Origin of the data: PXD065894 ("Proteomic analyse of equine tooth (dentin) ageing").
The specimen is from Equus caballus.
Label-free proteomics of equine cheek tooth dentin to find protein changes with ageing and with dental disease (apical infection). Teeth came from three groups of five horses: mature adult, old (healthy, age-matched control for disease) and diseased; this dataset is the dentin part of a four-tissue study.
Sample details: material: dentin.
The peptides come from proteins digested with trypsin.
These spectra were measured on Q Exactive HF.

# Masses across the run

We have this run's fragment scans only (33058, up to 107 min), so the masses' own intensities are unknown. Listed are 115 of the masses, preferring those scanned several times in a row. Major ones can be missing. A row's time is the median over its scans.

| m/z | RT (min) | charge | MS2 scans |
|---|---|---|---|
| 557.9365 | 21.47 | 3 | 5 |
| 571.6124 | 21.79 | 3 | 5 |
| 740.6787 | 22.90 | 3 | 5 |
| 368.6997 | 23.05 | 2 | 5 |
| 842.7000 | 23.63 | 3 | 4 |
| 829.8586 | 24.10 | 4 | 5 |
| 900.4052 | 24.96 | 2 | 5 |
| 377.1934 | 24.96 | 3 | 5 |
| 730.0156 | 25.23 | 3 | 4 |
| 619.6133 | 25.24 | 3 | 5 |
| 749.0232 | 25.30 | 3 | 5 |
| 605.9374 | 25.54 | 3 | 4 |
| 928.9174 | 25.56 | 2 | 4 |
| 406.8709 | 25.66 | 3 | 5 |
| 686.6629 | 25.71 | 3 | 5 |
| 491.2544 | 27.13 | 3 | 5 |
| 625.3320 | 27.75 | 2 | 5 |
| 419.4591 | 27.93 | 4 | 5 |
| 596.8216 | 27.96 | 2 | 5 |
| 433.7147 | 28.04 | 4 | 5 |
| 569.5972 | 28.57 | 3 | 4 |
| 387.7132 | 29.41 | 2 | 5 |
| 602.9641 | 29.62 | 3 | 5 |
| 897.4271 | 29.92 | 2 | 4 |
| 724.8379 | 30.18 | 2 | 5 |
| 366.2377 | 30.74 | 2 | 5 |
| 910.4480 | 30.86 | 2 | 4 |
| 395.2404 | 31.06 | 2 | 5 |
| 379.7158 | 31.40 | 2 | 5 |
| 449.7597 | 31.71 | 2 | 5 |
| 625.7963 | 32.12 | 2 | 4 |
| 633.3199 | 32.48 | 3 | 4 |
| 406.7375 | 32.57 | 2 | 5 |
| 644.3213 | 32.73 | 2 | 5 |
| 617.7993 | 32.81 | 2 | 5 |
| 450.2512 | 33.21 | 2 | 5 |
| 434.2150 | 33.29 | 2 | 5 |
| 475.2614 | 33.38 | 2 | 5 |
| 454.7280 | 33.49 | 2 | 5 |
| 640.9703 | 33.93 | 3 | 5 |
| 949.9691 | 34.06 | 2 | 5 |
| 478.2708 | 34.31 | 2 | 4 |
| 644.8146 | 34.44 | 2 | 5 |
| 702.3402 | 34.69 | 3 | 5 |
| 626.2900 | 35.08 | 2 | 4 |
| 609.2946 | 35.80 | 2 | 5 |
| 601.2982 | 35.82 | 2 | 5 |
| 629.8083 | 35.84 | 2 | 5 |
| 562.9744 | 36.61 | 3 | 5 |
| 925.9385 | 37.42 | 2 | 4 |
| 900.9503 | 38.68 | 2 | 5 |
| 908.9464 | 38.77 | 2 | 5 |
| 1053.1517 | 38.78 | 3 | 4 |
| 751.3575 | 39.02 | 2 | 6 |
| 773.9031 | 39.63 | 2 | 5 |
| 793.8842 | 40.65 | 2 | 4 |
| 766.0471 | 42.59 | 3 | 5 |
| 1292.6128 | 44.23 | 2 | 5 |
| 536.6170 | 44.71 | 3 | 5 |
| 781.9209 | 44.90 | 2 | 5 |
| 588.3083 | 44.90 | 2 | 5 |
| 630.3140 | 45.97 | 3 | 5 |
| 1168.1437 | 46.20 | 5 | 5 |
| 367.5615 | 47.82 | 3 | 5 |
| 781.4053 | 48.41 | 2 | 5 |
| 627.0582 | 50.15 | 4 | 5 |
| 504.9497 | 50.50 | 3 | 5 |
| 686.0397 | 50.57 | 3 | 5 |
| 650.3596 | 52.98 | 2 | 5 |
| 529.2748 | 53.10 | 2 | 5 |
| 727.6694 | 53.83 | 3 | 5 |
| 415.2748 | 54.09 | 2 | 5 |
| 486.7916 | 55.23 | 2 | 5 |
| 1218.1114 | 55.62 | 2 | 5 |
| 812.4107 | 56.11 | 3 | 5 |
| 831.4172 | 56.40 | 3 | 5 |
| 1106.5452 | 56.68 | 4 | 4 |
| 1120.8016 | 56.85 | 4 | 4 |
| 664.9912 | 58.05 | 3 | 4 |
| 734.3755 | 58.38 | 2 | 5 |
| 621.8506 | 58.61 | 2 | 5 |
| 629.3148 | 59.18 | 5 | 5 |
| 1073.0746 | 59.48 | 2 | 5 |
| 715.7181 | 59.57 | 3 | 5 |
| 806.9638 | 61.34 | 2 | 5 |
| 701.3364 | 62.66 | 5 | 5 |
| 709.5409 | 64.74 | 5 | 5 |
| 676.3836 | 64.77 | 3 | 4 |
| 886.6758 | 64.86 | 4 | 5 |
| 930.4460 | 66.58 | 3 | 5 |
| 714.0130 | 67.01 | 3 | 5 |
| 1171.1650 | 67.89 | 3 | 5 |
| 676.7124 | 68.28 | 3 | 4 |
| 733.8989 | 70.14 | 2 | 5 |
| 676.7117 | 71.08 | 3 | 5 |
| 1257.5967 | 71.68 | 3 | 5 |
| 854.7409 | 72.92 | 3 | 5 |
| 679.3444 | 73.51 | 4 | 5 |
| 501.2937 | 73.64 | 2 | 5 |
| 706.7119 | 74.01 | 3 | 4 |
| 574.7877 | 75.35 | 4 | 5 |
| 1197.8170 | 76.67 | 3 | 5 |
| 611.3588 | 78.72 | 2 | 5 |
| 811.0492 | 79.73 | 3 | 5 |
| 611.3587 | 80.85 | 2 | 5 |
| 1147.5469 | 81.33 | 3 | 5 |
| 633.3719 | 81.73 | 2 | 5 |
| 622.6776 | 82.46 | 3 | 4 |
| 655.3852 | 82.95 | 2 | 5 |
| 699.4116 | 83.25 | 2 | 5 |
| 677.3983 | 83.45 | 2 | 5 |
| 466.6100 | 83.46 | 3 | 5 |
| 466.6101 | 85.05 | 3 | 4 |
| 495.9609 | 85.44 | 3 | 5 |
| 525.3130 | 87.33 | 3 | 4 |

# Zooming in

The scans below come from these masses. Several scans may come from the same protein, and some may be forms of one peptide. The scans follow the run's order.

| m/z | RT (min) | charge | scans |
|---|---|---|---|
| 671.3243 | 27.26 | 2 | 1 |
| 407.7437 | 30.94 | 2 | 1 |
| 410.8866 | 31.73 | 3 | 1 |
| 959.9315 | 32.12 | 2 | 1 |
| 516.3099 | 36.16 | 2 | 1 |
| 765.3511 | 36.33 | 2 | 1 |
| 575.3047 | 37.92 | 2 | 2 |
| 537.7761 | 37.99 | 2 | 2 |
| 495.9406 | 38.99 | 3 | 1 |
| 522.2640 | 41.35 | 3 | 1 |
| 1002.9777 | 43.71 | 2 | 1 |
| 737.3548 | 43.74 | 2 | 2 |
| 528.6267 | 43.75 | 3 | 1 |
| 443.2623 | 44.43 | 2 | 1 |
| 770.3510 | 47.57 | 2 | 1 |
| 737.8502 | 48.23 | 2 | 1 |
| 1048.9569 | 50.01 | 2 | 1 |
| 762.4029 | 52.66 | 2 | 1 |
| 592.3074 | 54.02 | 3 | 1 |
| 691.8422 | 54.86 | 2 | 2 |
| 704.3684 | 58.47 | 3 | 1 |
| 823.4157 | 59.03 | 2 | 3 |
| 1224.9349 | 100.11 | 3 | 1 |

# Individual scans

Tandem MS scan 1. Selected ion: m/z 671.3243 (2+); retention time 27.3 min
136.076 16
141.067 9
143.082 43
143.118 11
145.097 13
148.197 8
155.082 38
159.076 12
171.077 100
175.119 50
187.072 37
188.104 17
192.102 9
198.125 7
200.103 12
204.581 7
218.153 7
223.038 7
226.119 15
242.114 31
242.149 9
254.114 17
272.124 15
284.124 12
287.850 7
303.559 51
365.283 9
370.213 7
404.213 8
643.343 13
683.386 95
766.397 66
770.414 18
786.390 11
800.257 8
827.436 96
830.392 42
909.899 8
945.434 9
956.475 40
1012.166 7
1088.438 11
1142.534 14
Explained peaks:
y1 +R	175.12
y7	683.39
y8 +S	770.41
y9 +G	827.44
y10 +E	956.48
y12 +GE	1142.53
b3 +GAA	200.10
int(GPA)	226.12
int(AGL)	242.15
Suggested sequence: GAAGEEGSP(ox)GPAGLR (doubtful, 35%); alternatively something else (leaning, 65%)
Source protein: Collagen type XXII alpha 1 chain (COL22A1, A0A9L0R018), if the peptide is right

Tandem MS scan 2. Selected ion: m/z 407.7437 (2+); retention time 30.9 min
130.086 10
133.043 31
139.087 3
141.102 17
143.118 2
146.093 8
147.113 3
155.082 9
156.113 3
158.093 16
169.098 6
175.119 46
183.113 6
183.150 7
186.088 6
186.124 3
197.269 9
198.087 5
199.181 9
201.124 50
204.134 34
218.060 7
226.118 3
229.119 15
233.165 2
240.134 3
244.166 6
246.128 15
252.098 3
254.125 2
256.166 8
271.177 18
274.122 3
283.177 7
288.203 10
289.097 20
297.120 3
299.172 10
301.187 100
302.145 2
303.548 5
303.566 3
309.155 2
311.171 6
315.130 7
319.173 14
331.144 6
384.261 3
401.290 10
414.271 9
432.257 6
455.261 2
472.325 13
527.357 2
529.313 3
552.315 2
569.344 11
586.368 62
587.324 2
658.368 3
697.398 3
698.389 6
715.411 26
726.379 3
Explained peaks:
y1 +R	175.12
y2 +I	288.20
y3 +L	401.29
y4 +A	472.33
y5 +N	586.37
y6 +E	715.41
b2 +VE	229.12
y1-NH3	158.09
y2-NH3	271.18
y3-NH3	384.26
y5-NH3	569.34
y6-H2O	697.40
y6-NH3	698.39
a2	201.12
int(ENA-H2O)	297.12
int(NAL)	299.17
int(ENA)	315.13
Suggested sequence: VENALIR (confident, 99%)
Source protein: Vitamin K-dependent protein S (PROS1, A0A3Q2HAN3)

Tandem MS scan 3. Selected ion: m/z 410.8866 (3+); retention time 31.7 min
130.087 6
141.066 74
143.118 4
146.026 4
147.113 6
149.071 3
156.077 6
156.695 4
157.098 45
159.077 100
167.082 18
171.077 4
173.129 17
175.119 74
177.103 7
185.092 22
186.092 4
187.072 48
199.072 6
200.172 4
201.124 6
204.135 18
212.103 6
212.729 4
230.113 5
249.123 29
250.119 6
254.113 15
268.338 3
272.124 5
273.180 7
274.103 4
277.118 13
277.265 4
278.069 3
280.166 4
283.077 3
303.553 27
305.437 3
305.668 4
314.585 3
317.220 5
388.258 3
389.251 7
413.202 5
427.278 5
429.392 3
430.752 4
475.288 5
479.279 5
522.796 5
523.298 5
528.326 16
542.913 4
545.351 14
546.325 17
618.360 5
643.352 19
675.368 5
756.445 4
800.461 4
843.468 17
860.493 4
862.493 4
Explained peaks:
y1 +R	175.12
y4 +TLR	545.35
y4++	273.18
y7 +SLD	860.49
y7++	430.75
y8++ +P	479.28
y9++ +S	522.80
b2 +GE	187.07
b3 +S	274.10
y3-NH3	427.28
y4-NH3	528.33
y5-NH3	643.35
y6-NH3	756.45
y7-NH3	843.47
a2	159.08
int(SP-CO)	157.10
int(SP-H2O)	167.08
int(SL-CO)	173.13
int(SP)	185.09
int(SL)	201.12
int(SPS-H2O)	254.11
int(SPS)	272.12
int(PSLD)	413.20
y9++ M+1	523.30
Suggested sequence: GESPSLDTLRR (confident, 98%)
Source protein: Collagen type XXII alpha 1 chain (COL22A1, A0A9L0R018)

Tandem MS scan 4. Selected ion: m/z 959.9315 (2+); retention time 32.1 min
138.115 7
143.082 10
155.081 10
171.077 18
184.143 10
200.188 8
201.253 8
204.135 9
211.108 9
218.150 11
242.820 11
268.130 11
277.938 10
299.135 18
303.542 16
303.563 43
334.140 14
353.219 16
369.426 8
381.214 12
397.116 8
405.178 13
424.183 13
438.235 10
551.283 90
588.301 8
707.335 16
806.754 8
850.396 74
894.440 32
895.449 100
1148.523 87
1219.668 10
Explained peaks:
y2 +AK	218.15
y3 +Y	381.21
y4 +G	438.24
y5 +P(ox)	551.28
y8 +P(ox)GE	850.40
y11 +P(ox)GQ	1148.52
y14-H2O++	707.34
b5-CH4SO	424.18
int(P(ox)G-CO)	143.08
int(GP)	155.08
int(P(ox)G)	171.08
int(PP(ox))	211.11
int(GPP(ox))	268.13
int(P(ox)GQ)	299.14
int(P(ox)GY)	334.14
int(P(ox)GYA)	405.18
Suggested sequence: GEM(ox)GPP(ox)GIP(ox)GQP(ox)GEP(ox)GYAK (doubtful, 20%); alternatively GEMGP(ox)P(ox)GIP(ox)GQP(ox)GEP(ox)GYAK (doubtful, 15%); alternatively something else (leaning, 65%)
Source protein: Collagen type XXII alpha 1 chain (COL22A1, A0A9L0R018), if the peptide is right

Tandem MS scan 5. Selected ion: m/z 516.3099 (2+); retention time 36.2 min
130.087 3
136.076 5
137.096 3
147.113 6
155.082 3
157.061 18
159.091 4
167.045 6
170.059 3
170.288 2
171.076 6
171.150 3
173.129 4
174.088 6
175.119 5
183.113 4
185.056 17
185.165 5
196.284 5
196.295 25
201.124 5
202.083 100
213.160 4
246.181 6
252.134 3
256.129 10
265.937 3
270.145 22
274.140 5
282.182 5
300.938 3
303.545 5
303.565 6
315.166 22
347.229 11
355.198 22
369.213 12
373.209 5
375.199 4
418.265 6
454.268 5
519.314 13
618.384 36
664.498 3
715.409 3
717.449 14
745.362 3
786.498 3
Explained peaks:
y1 +K	147.11
y2 +V	246.18
y3 +T	347.23
y4 +A	418.27
y5 +T	519.31
y6 +V	618.38
y7 +V	717.45
b2 +SN	202.08
b3 +L	315.17
y1-NH3	130.09
b2-NH3	185.06
a2	174.09
int(VT-CO)	173.13
int(VT-H2O)	183.11
int(LV-CO)	185.17
int(VT)	201.12
int(LV)	213.16
int(TAT-H2O)	256.13
int(TAT)	274.14
int(VTAT)	373.21
Suggested sequence: SNLVVTATVK (confident, 99%)
Source protein: Procollagen C-endopeptidase enhancer (PCOLCE, F6WZ69)

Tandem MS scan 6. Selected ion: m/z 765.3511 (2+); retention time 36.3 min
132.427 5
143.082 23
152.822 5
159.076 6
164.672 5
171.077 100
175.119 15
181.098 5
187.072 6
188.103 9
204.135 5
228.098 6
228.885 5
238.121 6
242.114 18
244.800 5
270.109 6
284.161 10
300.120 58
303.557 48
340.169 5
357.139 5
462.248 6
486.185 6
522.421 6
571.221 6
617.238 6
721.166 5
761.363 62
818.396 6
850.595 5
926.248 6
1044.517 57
Explained peaks:
y1 +R	175.12
y4 +VGM	462.25
y7 +P(ox)GE	761.36
y10 +P(ox)GL	1044.52
b2 +GE	187.07
b3 +P(ox)	300.12
b4 +G	357.14
b5 +E	486.19
a2	159.08
int(P(ox)G-CO)	143.08
int(P(ox)G)	171.08
int(P(ox)GL)	284.16
Suggested sequence: GEP(ox)GEP(ox)GLP(ox)GEVGMR (leaning, 70%); alternatively something else (doubtful, 30%)
Source protein: Collagen type XXII alpha 1 chain (COL22A1, A0A9L0R018), if the peptide is right

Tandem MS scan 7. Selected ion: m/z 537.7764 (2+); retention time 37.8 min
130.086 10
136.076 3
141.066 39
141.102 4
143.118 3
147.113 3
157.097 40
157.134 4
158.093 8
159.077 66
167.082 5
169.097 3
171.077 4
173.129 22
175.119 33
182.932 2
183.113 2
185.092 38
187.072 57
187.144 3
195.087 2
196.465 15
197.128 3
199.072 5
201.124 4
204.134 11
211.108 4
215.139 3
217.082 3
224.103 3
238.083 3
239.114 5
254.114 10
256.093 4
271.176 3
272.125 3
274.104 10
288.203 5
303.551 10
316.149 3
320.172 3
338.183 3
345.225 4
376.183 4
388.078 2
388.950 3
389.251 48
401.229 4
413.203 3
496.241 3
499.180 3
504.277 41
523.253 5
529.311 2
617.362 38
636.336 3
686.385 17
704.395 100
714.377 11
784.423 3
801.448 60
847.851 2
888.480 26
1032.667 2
Against scan 3, this peptide measures about 156.10 Da lighter. The peaks in common include that scan's b2, b3 and y1. Moved by the same mass, divided by the ion's charge: that scan's y4 to 389.25 (y3 here), y7 to 704.40 (y6 here), y8++ to 401.23 (y7++ here).
Explained peaks:
y1 +R	175.12
y2 +L	288.20
y3 +T	389.25
y4 +D	504.28
y5 +L	617.36
y6 +S	704.40
y7 +P	801.45
y7++	401.23
y8 +S	888.48
b2 +GE	187.07
b3 +S	274.10
y1-NH3	158.09
y2-NH3	271.18
y6-H2O	686.39
y7-NH3	784.42
b3-H2O	256.09
a2	159.08
int(SP-CO)	157.10
int(SP-H2O)	167.08
int(SL-CO)	173.13
int(SL-H2O)	183.11
int(SP)	185.09
int(TL-CO)	187.14
int(TL-H2O)	197.13
int(ES-H2O)	199.07
int(SL)	201.12
int(TL)	215.14
int(ES)	217.08
int(SPS-H2O)	254.11
int(SPS)	272.13
int(SLD)	316.15
int(PSLD)	413.20
Suggested sequence: GESPSLDTLR (confident, 99%)
Source protein: Collagen type XXII alpha 1 chain (COL22A1, A0A9L0R018)

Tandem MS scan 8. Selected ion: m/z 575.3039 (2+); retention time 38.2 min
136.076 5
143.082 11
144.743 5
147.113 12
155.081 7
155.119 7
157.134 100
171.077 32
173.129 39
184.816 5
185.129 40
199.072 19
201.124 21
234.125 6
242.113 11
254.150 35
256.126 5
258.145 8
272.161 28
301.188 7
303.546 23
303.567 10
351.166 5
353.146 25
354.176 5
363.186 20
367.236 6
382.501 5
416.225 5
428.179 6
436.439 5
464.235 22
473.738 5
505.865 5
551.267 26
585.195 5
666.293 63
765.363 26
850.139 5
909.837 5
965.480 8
Explained peaks:
y1 +K	147.11
y3 +SE	363.19
y4 +T	464.24
y5 +S	551.27
y6 +D	666.29
y7 +V	765.36
y9 +SL	965.48
b2 +AL	185.13
b3 +S	272.16
y2-H2O	258.15
b3-H2O	254.15
b4-H2O	367.24
a2	157.13
int(LS-CO)	173.13
int(LS)	201.12
Suggested sequence: ALSLVDSTSEK (confident, 99%)
Source protein: Vitamin K-dependent protein S (PROS1, A0A3Q2HAN3)

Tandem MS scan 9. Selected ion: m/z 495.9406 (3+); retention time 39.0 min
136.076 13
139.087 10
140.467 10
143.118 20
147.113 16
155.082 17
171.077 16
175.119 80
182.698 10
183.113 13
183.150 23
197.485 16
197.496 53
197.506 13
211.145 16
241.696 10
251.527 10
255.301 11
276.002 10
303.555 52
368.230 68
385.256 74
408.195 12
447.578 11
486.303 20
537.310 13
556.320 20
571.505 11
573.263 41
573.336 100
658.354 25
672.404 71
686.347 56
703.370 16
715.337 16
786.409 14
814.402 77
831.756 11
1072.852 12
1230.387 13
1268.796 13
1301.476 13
Explained peaks:
y1 +R	175.12
y3 +PL	385.26
y4 +T	486.30
y5 +S	573.34
y6 +V	672.40
b5	573.26
b6 +L	686.35
b7 +Q	814.40
y3-NH3	368.23
a6	658.35
a7	786.41
int(PL-CO)	183.15
int(PL)	211.15
Suggested sequence: VN(deam)RDSLQVSTPLR (fairly confident, 90%)
Source protein: Vitamin K-dependent protein S (PROS1, A0A3Q2HAN3)

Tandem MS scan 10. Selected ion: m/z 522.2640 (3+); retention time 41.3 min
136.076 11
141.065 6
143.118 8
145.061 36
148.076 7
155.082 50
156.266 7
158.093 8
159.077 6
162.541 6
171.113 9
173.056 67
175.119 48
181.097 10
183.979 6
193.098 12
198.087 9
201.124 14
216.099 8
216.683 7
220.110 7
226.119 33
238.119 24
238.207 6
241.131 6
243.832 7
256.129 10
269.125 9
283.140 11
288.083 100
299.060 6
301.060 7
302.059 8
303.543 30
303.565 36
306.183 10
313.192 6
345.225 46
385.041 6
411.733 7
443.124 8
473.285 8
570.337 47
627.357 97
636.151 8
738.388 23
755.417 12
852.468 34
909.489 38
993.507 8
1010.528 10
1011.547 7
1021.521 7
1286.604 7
Explained peaks:
y1 +R	175.12
y3 +GL	345.23
y4 +Q	473.29
y5 +P	570.34
y6 +G	627.36
y7 +Q	755.42
y8 +P	852.47
y9 +G	909.49
y10 +T	1010.53
b2 +DG	173.06
b3 +D	288.08
y1-NH3	158.09
y7-NH3	738.39
y10-NH3	993.51
a2	145.06
int(TG-H2O)	141.07
int(IG-CO)	143.12
int(GP)	155.08
int(TG)	159.08
int(IG)	171.11
int(PQ)	226.12
int(GPT-H2O)	238.12
int(GPT)	256.13
int(GPQ)	283.14
Suggested sequence: DGDIGPTGPQGPQGLR (confident, 99%)
Source protein: Collagen type XXII alpha 1 chain (COL22A1, A0A9L0R018)

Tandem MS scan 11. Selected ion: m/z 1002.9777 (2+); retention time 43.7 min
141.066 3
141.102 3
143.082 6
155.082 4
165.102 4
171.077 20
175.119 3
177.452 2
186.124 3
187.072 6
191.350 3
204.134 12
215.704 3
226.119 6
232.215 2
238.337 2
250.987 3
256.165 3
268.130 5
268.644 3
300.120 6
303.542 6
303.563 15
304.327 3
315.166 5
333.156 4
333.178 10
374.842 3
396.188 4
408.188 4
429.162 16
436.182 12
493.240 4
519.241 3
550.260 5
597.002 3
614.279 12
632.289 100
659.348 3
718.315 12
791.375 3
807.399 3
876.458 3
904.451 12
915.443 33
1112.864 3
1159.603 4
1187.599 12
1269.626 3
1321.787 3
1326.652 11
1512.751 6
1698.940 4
Explained peaks:
y2 +GK	204.13
y3 +E	333.18
y5 +GE	519.24
y6 +P(ox)	632.29
y9 +P(ox)GI	915.44
y13	1269.63
y14 +G	1326.65
b2 +EG	187.07
y2-H2O	186.12
y3-H2O	315.17
y6-H2O	614.28
b5-H2O	436.18
b8-H2O	718.32
int(P(ox)G-CO)	143.08
int(GP)	155.08
int(P(ox)G)	171.08
int(PQ)	226.12
int(GPP(ox))	268.13
int(P(ox)GE)	300.12
int(P(ox)GPQ)	396.19
int(P(ox)GEE)	429.16
int(PP(ox)GPQ)	493.24
int(PP(ox)GPQG)	550.26
Suggested sequence: EGPP(ox)GPQGPSGLP(ox)GIP(ox)GEEGK (doubtful, 25%); alternatively EGP(ox)PGPQGPSGLP(ox)GIP(ox)GEEGK (doubtful, 15%); alternatively something else (tentative, 60%)
Source protein: Collagen type XXII alpha 1 chain (COL22A1, A0A9L0R018), if the peptide is right

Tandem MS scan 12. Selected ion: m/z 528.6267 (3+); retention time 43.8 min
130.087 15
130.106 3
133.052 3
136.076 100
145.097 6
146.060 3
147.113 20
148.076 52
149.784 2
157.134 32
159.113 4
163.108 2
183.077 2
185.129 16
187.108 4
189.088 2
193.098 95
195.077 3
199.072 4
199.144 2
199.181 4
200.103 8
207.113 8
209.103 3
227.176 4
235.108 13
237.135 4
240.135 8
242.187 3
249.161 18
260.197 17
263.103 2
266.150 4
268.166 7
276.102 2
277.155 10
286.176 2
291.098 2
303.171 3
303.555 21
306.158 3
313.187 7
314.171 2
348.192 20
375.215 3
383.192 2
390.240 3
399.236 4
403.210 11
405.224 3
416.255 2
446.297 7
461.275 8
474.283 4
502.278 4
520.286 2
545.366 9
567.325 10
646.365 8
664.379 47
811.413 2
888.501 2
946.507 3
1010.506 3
Explained peaks:
y1 +K	147.11
y5	567.33
y6 +P	664.38
y7 +M(ox)	811.41
y9 +AQ	1010.51
b2 +LA	185.13
b3 +Y	348.19
b4 +L	461.28
y1-NH3	130.09
y9-CH4SO	946.51
a2	157.13
int(LAQ)	313.19
int(YLL)	390.24
Y immonium	136.08
Suggested sequence: LAYLLAQM(ox)PP(ox)AHVK (tentative, 45%); alternatively LAYLLAQM(ox)PPAH(ox)VK (doubtful, 25%); alternatively something else (doubtful, 30%)
Source protein: Collagen type XXII alpha 1 chain (COL22A1, A0A9L0R018), if the peptide is right

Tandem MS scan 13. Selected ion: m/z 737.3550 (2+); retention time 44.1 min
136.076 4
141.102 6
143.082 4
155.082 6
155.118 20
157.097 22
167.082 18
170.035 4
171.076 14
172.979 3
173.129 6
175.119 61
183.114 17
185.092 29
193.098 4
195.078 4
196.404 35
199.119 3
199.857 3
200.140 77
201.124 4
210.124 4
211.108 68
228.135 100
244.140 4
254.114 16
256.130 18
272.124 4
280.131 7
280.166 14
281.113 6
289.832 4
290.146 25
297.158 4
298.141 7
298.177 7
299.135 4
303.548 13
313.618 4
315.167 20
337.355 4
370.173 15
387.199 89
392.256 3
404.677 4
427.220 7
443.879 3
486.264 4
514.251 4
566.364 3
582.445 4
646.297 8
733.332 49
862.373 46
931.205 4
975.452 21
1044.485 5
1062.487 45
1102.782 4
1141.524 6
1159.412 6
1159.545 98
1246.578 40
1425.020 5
Explained peaks:
y1 +R	175.12
y2 +D	290.15
y3 +P	387.20
y4 +V	486.26
y5 +C(cam)	646.30
y6 +S	733.33
y7 +E	862.37
y8 +L	975.45
y9 +S	1062.49
y10 +P	1159.55
y11 +S	1246.58
b2 +NL	228.14
b3 +S	315.17
y3-NH3	370.17
y9-H2O	1044.49
y10-H2O	1141.52
b2-H2O	210.12
b2-NH3	211.11
b3-H2O	297.16
b3-NH3	298.14
a2	200.14
int(SP-CO)	157.10
int(SP-H2O)	167.08
int(LS-CO)	173.13
int(LS-H2O)	183.11
int(SP)	185.09
int(LS)	201.12
int(SPS-H2O)	254.11
int(SPS)	272.12
int(LSP-H2O)	280.17
int(LSP)	298.18
int(PSLE)	427.22
int(PSLES)	514.25
Suggested sequence: NLSPSLESC(cam)VPDR (confident, 99%)
Source protein: Prothrombin (F2, F7BFJ1)

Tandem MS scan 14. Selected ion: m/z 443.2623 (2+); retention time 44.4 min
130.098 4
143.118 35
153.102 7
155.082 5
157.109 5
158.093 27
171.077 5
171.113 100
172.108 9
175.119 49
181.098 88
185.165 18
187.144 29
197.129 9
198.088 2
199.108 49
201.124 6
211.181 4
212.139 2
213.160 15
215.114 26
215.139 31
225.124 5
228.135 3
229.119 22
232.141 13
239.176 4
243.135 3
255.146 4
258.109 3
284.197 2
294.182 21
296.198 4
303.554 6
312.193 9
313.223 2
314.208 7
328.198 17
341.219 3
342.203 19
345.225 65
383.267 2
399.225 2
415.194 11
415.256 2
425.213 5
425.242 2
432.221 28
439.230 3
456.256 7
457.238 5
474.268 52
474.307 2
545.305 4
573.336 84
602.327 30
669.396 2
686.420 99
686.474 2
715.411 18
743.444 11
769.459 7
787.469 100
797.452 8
Explained peaks:
y1 +R	175.12
y4 +DAL	474.27
y5 +A	545.31
y6 +G	602.33
y7 +I	715.41
b1 +(cam)-I	171.11
b2 +I	284.20
b3 +G	341.22
y1-H2O	157.11
y1-NH3	158.09
y4-H2O	456.26
y4-NH3	457.24
a1	143.12
a3	313.22
int(ADA)	258.11
Suggested sequence: (cam)-IIGADALR (fairly confident, 90%)
Source protein: KIAA1671 (KIAA1671, A0A9L0RSG3)

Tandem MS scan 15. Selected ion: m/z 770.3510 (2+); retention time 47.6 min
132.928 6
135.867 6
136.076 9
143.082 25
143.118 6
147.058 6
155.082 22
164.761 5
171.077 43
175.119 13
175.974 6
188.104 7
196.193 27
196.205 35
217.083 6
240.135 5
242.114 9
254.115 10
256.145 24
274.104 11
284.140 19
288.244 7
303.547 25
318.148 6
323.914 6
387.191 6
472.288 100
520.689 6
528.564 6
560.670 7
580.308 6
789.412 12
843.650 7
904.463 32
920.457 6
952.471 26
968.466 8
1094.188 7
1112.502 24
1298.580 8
Explained peaks:
y1 +R	175.12
y4 +PTV	472.29
y7 +TTD	789.41
y8 +Y	952.47
y9 +C(cam)	1112.50
y10 +W	1298.58
b3 +SGP	242.11
Y immonium	136.08
Suggested sequence: SGPWC(cam)YTTDPTVR (confident, 99%)
Source protein: Prothrombin (F2, F7BFJ1)

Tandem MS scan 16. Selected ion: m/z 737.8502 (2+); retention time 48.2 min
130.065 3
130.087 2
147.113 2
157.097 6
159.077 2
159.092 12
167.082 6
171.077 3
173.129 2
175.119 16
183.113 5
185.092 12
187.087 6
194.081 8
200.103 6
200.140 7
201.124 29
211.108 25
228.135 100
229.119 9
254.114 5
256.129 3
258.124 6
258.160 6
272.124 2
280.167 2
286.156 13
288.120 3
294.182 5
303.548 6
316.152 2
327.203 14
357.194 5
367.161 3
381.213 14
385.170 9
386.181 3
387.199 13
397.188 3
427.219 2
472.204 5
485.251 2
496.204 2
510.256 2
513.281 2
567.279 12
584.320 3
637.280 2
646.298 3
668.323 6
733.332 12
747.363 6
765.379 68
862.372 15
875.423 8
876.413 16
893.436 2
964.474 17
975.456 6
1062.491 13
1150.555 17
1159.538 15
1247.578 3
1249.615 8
Explained peaks:
y1 +R	175.12
y3 +PD	387.20
y5 +C(cam)V	646.30
y6 +S	733.33
y7 +E	862.37
y8 +L	975.46
y9 +S	1062.49
y10 +P	1159.54
b2 +N(deam)L	229.12
b3 +S	316.15
b2-H2O	211.11
a2	201.12
int(SPS-H2O)	254.11
int(SPS)	272.12
int(PSLE)	427.22
Suggested sequence: N(deam)LSPSLESC(cam)VPDR (tentative, 40%); alternatively something else (tentative, 60%)
Source protein: Prothrombin (F2, F7BFJ1), if the peptide is right

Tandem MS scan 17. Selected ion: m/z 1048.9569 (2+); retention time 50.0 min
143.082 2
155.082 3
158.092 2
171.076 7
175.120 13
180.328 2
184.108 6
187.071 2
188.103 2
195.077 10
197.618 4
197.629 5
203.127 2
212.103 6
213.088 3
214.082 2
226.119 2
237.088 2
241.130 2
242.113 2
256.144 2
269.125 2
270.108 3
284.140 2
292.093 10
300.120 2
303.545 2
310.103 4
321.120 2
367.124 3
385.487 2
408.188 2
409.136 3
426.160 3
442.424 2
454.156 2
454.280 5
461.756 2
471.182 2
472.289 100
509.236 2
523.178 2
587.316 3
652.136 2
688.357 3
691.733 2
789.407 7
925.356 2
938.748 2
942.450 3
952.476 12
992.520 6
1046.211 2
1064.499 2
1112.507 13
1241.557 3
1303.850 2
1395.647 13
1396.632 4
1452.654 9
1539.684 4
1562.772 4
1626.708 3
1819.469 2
Compared with scan 15, the neutral mass is about 557.21 Da heavier. The peaks in common include that scan's y1, y4, y7, y8 and y9.
Explained peaks:
y1 +R	175.12
y4 +PTV	472.29
y5 +D	587.32
y6 +T	688.36
y7 +T	789.41
y8 +Y	952.48
y9 +C(cam)	1112.51
y11 +PW	1395.65
y12 +G	1452.65
y13 +S	1539.68
y14 +S	1626.71
b2 +NP	212.10
b5 +DGS	471.18
y1-NH3	158.09
y4-H2O	454.28
b2-NH3	195.08
b3-NH3	310.10
b4-NH3	367.12
b5-NH3	454.16
a2	184.11
int(GP)	155.08
int(PD)	213.09
int(SGP)	242.11
int(PW-CO)	256.14
int(PDG)	270.11
int(PW)	284.14
Suggested sequence: NPDGSSSGPWC(cam)YTTDPTVR (confident, 99%)
Source protein: Prothrombin (F2, F7BFJ1)

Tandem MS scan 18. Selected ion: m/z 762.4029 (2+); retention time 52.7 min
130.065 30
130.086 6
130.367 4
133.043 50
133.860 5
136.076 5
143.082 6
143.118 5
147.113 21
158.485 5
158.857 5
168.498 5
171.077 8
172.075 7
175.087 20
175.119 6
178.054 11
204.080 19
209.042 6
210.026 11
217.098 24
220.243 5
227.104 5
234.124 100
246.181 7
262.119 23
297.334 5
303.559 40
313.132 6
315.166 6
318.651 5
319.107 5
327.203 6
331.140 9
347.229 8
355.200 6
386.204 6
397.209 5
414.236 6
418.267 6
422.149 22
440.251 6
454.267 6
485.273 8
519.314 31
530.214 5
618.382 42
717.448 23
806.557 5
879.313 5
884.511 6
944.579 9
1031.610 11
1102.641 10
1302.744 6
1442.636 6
Relative to scan 5, this peptide measures about 492.19 Da heavier. The peaks in common include scan 5's y1, y2, y3, y4, y5, y6 and y7.
Explained peaks:
y1 +K	147.11
y2 +V	246.18
y3 +T	347.23
y4 +A	418.27
y5 +T	519.31
y6 +V	618.38
y7 +V	717.45
y9 +NL	944.58
y10 +S	1031.61
y11 +A	1102.64
b2 +NF	262.12
b3 +C(cam)	422.15
y1-NH3	130.09
a2	234.12
int(SNL)	315.17
int(C(cam)AS)	319.11
int(NLV)	327.20
int(ASNL)	386.20
int(SNLV)	414.24
C(cam) immonium	133.04
Suggested sequence: NFC(cam)ASNLVVTATVK (confident, 99%)
Source protein: Procollagen C-endopeptidase enhancer (PCOLCE, F6WZ69)

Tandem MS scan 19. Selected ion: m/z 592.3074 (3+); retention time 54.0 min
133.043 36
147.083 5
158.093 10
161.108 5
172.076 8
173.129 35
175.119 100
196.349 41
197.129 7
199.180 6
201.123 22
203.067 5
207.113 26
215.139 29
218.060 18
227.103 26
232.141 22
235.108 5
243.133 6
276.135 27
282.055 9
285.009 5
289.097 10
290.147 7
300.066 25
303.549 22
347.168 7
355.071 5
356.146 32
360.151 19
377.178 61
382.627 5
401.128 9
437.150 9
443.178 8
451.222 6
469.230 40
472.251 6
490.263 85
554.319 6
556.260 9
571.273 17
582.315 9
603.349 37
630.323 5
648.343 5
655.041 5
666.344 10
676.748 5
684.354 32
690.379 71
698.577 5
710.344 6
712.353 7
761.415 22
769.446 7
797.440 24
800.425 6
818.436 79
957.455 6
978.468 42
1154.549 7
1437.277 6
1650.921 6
Explained peaks:
y1 +R	175.12
y2 +D	290.15
y3 +S	377.18
y4 +I	490.26
y5 +L	603.35
y6 +S	690.38
y7 +A	761.42
y8 +G	818.44
y9 +C(cam)	978.47
b5	571.27
b6 +L	684.35
b7 +L	797.44
y1-NH3	158.09
y3-NH3	360.15
y4-H2O	472.25
y8-H2O	800.43
b6-H2O	666.34
b11-H2O	1154.55
a7	769.45
int(SL-CO)	173.13
int(SL)	201.12
int(SD)	203.07
int(EL-CO)	215.14
int(C(cam)G)	218.06
int(PQ(deam))	227.10
int(EL)	243.13
int(C(cam)GA)	289.10
int(PQ(deam)E)	356.15
int(SPQ(deam)E)	443.18
int(PQ(deam)EL)	469.23
int(PQ(deam)ELL)	582.32
C(cam) immonium	133.04
Suggested sequence: KSPQ(deam)ELLC(cam)GASLISDR (fairly confident, 90%)
Source protein: Prothrombin (F2, F7BFJ1)

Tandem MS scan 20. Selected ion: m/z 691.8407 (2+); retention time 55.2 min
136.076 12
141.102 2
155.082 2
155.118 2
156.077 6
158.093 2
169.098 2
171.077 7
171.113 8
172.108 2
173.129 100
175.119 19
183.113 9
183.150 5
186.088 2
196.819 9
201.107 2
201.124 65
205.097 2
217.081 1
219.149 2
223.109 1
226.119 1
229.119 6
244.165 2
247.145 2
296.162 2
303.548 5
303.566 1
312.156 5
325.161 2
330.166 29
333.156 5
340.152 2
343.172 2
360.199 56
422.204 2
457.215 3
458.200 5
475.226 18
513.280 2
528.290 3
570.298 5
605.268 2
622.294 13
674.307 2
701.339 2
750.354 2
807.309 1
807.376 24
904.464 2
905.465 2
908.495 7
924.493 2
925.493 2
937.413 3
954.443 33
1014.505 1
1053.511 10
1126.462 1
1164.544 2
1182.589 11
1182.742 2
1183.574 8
Explained peaks:
y1 +R	175.12
y3 +GQ	360.20
y4 +N(deam)	475.23
y5 +F	622.29
y6 +Q	750.35
y7 +G	807.38
y8 +F	954.44
y9 +V	1053.51
b2 +SI	201.12
b3 +E	330.17
y1-NH3	158.09
y3-NH3	343.17
y4-H2O	457.22
y4-NH3	458.20
y5-NH3	605.27
y8-NH3	937.41
y10-H2O	1164.54
b2-H2O	183.11
b3-H2O	312.16
a2	173.13
int(GQ)	186.09
int(FG)	205.10
int(VF-CO)	219.15
int(EV)	229.12
int(VF)	247.15
int(FGQ)	333.16
Suggested sequence: SIEVFGQFN(deam)GQR (confident, 99%)
Source protein: Complement component C9 (C9, P48770)

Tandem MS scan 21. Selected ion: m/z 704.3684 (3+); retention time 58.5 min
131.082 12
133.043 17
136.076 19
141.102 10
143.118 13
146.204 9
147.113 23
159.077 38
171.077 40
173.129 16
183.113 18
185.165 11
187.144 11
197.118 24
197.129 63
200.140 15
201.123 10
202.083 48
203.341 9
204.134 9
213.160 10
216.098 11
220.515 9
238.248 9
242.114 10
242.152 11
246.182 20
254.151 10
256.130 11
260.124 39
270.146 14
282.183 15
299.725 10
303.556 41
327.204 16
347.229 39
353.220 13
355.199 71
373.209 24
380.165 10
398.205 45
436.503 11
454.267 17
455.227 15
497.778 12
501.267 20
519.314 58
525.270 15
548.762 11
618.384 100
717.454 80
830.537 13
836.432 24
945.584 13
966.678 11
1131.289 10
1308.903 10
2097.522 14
Against scan 18, this peptide measures about 587.29 Da heavier. The peaks in common include that scan's y1, y2, y3, y5, y6 and y7.
Explained peaks:
y1 +K	147.11
y2 +V	246.18
y3 +T	347.23
y5 +TA	519.31
y6 +V	618.38
y7 +V	717.45
y8 +L	830.54
b2 +TG	159.08
b3 +T	260.12
b4 +L	373.21
b5 +Q	501.27
y4-NH3++	201.12
b3-H2O	242.11
b4-H2O	355.20
a2	131.08
int(LV-CO)	185.17
int(SN)	202.08
int(LV)	213.16
int(QS)	216.10
int(LQ)	242.15
int(NLV)	327.20
C(cam) immonium	133.04
Suggested sequence: TGTLQSNFC(cam)ASNLVVTATVK (confident, 99%)
Source protein: Procollagen C-endopeptidase enhancer (PCOLCE, F6WZ69)

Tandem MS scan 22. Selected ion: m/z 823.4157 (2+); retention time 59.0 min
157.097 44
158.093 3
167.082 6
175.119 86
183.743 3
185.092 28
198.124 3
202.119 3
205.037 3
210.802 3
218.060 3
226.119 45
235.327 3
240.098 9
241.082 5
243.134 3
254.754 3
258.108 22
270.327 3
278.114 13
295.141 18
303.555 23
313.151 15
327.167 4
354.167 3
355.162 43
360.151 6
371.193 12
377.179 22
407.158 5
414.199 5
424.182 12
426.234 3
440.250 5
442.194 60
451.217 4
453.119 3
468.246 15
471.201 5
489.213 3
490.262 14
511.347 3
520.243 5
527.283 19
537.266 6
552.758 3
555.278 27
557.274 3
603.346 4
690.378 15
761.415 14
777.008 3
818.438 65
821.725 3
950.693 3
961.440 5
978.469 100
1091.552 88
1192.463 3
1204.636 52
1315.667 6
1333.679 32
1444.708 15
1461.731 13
Relative to scan 19, the neutral mass is about 129.08 Da lighter. Recurring here: scan 19's y1, y3, y4, y5, y6, y7, y8 and y9. Shifted by that mass: that scan's b5 to 442.19 (b4 here), b6 to 555.28 (b5 here).
Explained peaks:
y1 +R	175.12
y3 +SD	377.18
y4 +I	490.26
y5 +L	603.35
y6 +S	690.38
y7 +A	761.42
y8 +G	818.44
y9 +C(cam)	978.47
y10 +L	1091.55
y11 +L	1204.64
y12 +E	1333.68
y13 +Q	1461.73
b2 +SP	185.09
b3 +Q	313.15
b4 +E	442.19
b5 +L	555.28
y1-NH3	158.09
y3-NH3	360.15
y9-NH3	961.44
y12-H2O	1315.67
y13-NH3	1444.71
b2-H2O	167.08
b3-H2O	295.14
b4-H2O	424.18
b5-H2O	537.27
a2	157.10
a4	414.20
a5	527.28
int(PQ-CO)	198.12
int(C(cam)G)	218.06
int(PQ)	226.12
int(QE-H2O)	240.10
int(EL)	243.13
int(QE)	258.11
int(PQE)	355.16
int(QEL)	371.19
int(PQEL)	468.25
Suggested sequence: SPQELLC(cam)GASLISDR (confident, 99%)
Source protein: Prothrombin (F2, F7BFJ1)

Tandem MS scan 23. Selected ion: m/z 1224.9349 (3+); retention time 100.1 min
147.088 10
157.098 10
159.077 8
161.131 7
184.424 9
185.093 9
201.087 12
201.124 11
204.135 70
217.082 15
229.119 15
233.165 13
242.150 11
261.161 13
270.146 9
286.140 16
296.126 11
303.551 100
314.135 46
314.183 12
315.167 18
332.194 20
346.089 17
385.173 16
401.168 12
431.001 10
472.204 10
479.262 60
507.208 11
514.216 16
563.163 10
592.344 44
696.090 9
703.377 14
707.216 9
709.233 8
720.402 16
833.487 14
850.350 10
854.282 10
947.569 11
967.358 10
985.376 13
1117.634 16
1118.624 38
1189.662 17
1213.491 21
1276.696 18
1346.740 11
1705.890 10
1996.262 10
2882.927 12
Explained peaks:
y2 +GK	204.14
y3 +Q	332.19
y4 +F	479.26
y5 +L	592.34
y6 +Q	720.40
y7 +L	833.49
y10 +GN(deam)I	1118.62
y11 +A	1189.66
y12 +S	1276.70
b2 +IF	261.16
b8	985.38
b10 +ID	1213.49
y3-H2O	314.18
y3-NH3	315.17
y6-NH3	703.38
a2	233.17
int(SP-CO)	157.10
int(AS)	159.08
int(SP)	185.09
int(AE)	201.09
int(ID-CO)	201.12
int(SE)	217.08
int(ID)	229.12
int(LQ)	242.15
int(DAV)	286.14
int(PTD-H2O)	296.13
int(PTD)	314.14
int(DDD)	346.09
int(PTDA)	385.17
int(SPTD)	401.17
int(DDYI)	507.21
int(PTDAE)	514.22
Suggested sequence: IFSEDDDYIDIIDAVSPTDAEASAGN(deam)ILQLFQGK selected as M+1 (leaning, 70%); alternatively IFSEDDDYIDIIDAVSPTDAEASAGNILQLFQGK selected as M+2 (doubtful, 20%)
Source protein: Serpin family D member 1 (SERPIND1, F7BM31)

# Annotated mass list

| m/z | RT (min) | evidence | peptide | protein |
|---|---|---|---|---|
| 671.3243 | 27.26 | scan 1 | GAAGEEGSP(ox)GPAGLR (only a guess) | COL22A1, if the peptide is right |
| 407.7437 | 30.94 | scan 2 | VENALIR | PROS1 |
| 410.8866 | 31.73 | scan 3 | GESPSLDTLRR | COL22A1 |
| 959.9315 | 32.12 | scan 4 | GEM(ox)GPP(ox)GIP(ox)GQP(ox)GEP(ox)GYAK (only a guess) | COL22A1, if the peptide is right |
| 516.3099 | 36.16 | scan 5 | SNLVVTATVK | PCOLCE |
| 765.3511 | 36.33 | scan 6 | GEP(ox)GEP(ox)GLP(ox)GEVGMR (uncertain) | COL22A1, if the peptide is right |
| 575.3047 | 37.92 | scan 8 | ALSLVDSTSEK | PROS1 |
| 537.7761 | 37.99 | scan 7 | GESPSLDTLR | COL22A1 |
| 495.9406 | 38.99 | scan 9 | VN(deam)RDSLQVSTPLR | PROS1 |
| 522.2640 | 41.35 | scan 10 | DGDIGPTGPQGPQGLR | COL22A1 |
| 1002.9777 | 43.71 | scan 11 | EGPP(ox)GPQGPSGLP(ox)GIP(ox)GEEGK (only a guess) | COL22A1, if the peptide is right |
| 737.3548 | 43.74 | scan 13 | NLSPSLESC(cam)VPDR | Prothrombin (F7BFJ1) |
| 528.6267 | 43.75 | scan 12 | LAYLLAQM(ox)PP(ox)AHVK (only a guess) | COL22A1, if the peptide is right |
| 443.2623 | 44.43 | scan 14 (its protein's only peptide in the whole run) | (cam)-IIGADALR | KIAA1671 (A0A9L0RSG3) (rests on one peptide) |
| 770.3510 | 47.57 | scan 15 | SGPWC(cam)YTTDPTVR | Prothrombin (F7BFJ1) |
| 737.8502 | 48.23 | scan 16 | N(deam)LSPSLESC(cam)VPDR (only a guess) | Prothrombin (F7BFJ1), if the peptide is right |
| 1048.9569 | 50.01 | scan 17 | NPDGSSSGPWC(cam)YTTDPTVR | Prothrombin (F7BFJ1) |
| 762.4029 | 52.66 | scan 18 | NFC(cam)ASNLVVTATVK | PCOLCE |
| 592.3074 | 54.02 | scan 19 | KSPQ(deam)ELLC(cam)GASLISDR | Prothrombin (F7BFJ1) |
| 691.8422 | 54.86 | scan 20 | SIEVFGQFN(deam)GQR | C9 |
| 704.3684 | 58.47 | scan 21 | TGTLQSNFC(cam)ASNLVVTATVK | PCOLCE |
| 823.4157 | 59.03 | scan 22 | SPQELLC(cam)GASLISDR | Prothrombin (F7BFJ1) |
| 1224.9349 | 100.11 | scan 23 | IFSEDDDYIDIIDAVSPTDAEASAGN(deam)ILQLFQGK selected as M+1 (uncertain) | SERPIND1 |

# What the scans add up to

- Scans 2, 8 and 9: 3 peptides of Vitamin K-dependent protein S (PROS1, A0A3Q2HAN3). These scans cover residues 671-677, 772-782 and 815-827 of its 912 residues.
- Scans 3, 7 and 10: 3 peptides of Collagen type XXII alpha 1 chain (COL22A1, A0A9L0R018). These scans cover residues 1292-1307 and 1440-1450 of its 1610 residues. Scans 1, 4, 6, 11 and 12 may belong here too.
- Scans 5, 18 and 21: 3 peptides of Procollagen C-endopeptidase enhancer (PCOLCE, F6WZ69). These scans cover residues 382-401 of its 495 residues.
- Scans 13, 15, 17, 19 and 22: 5 peptides of Prothrombin (F2, F7BFJ1). These scans cover residues 160-178, 205-217 and 384-399 of its 622 residues. Scan 16 may belong here too.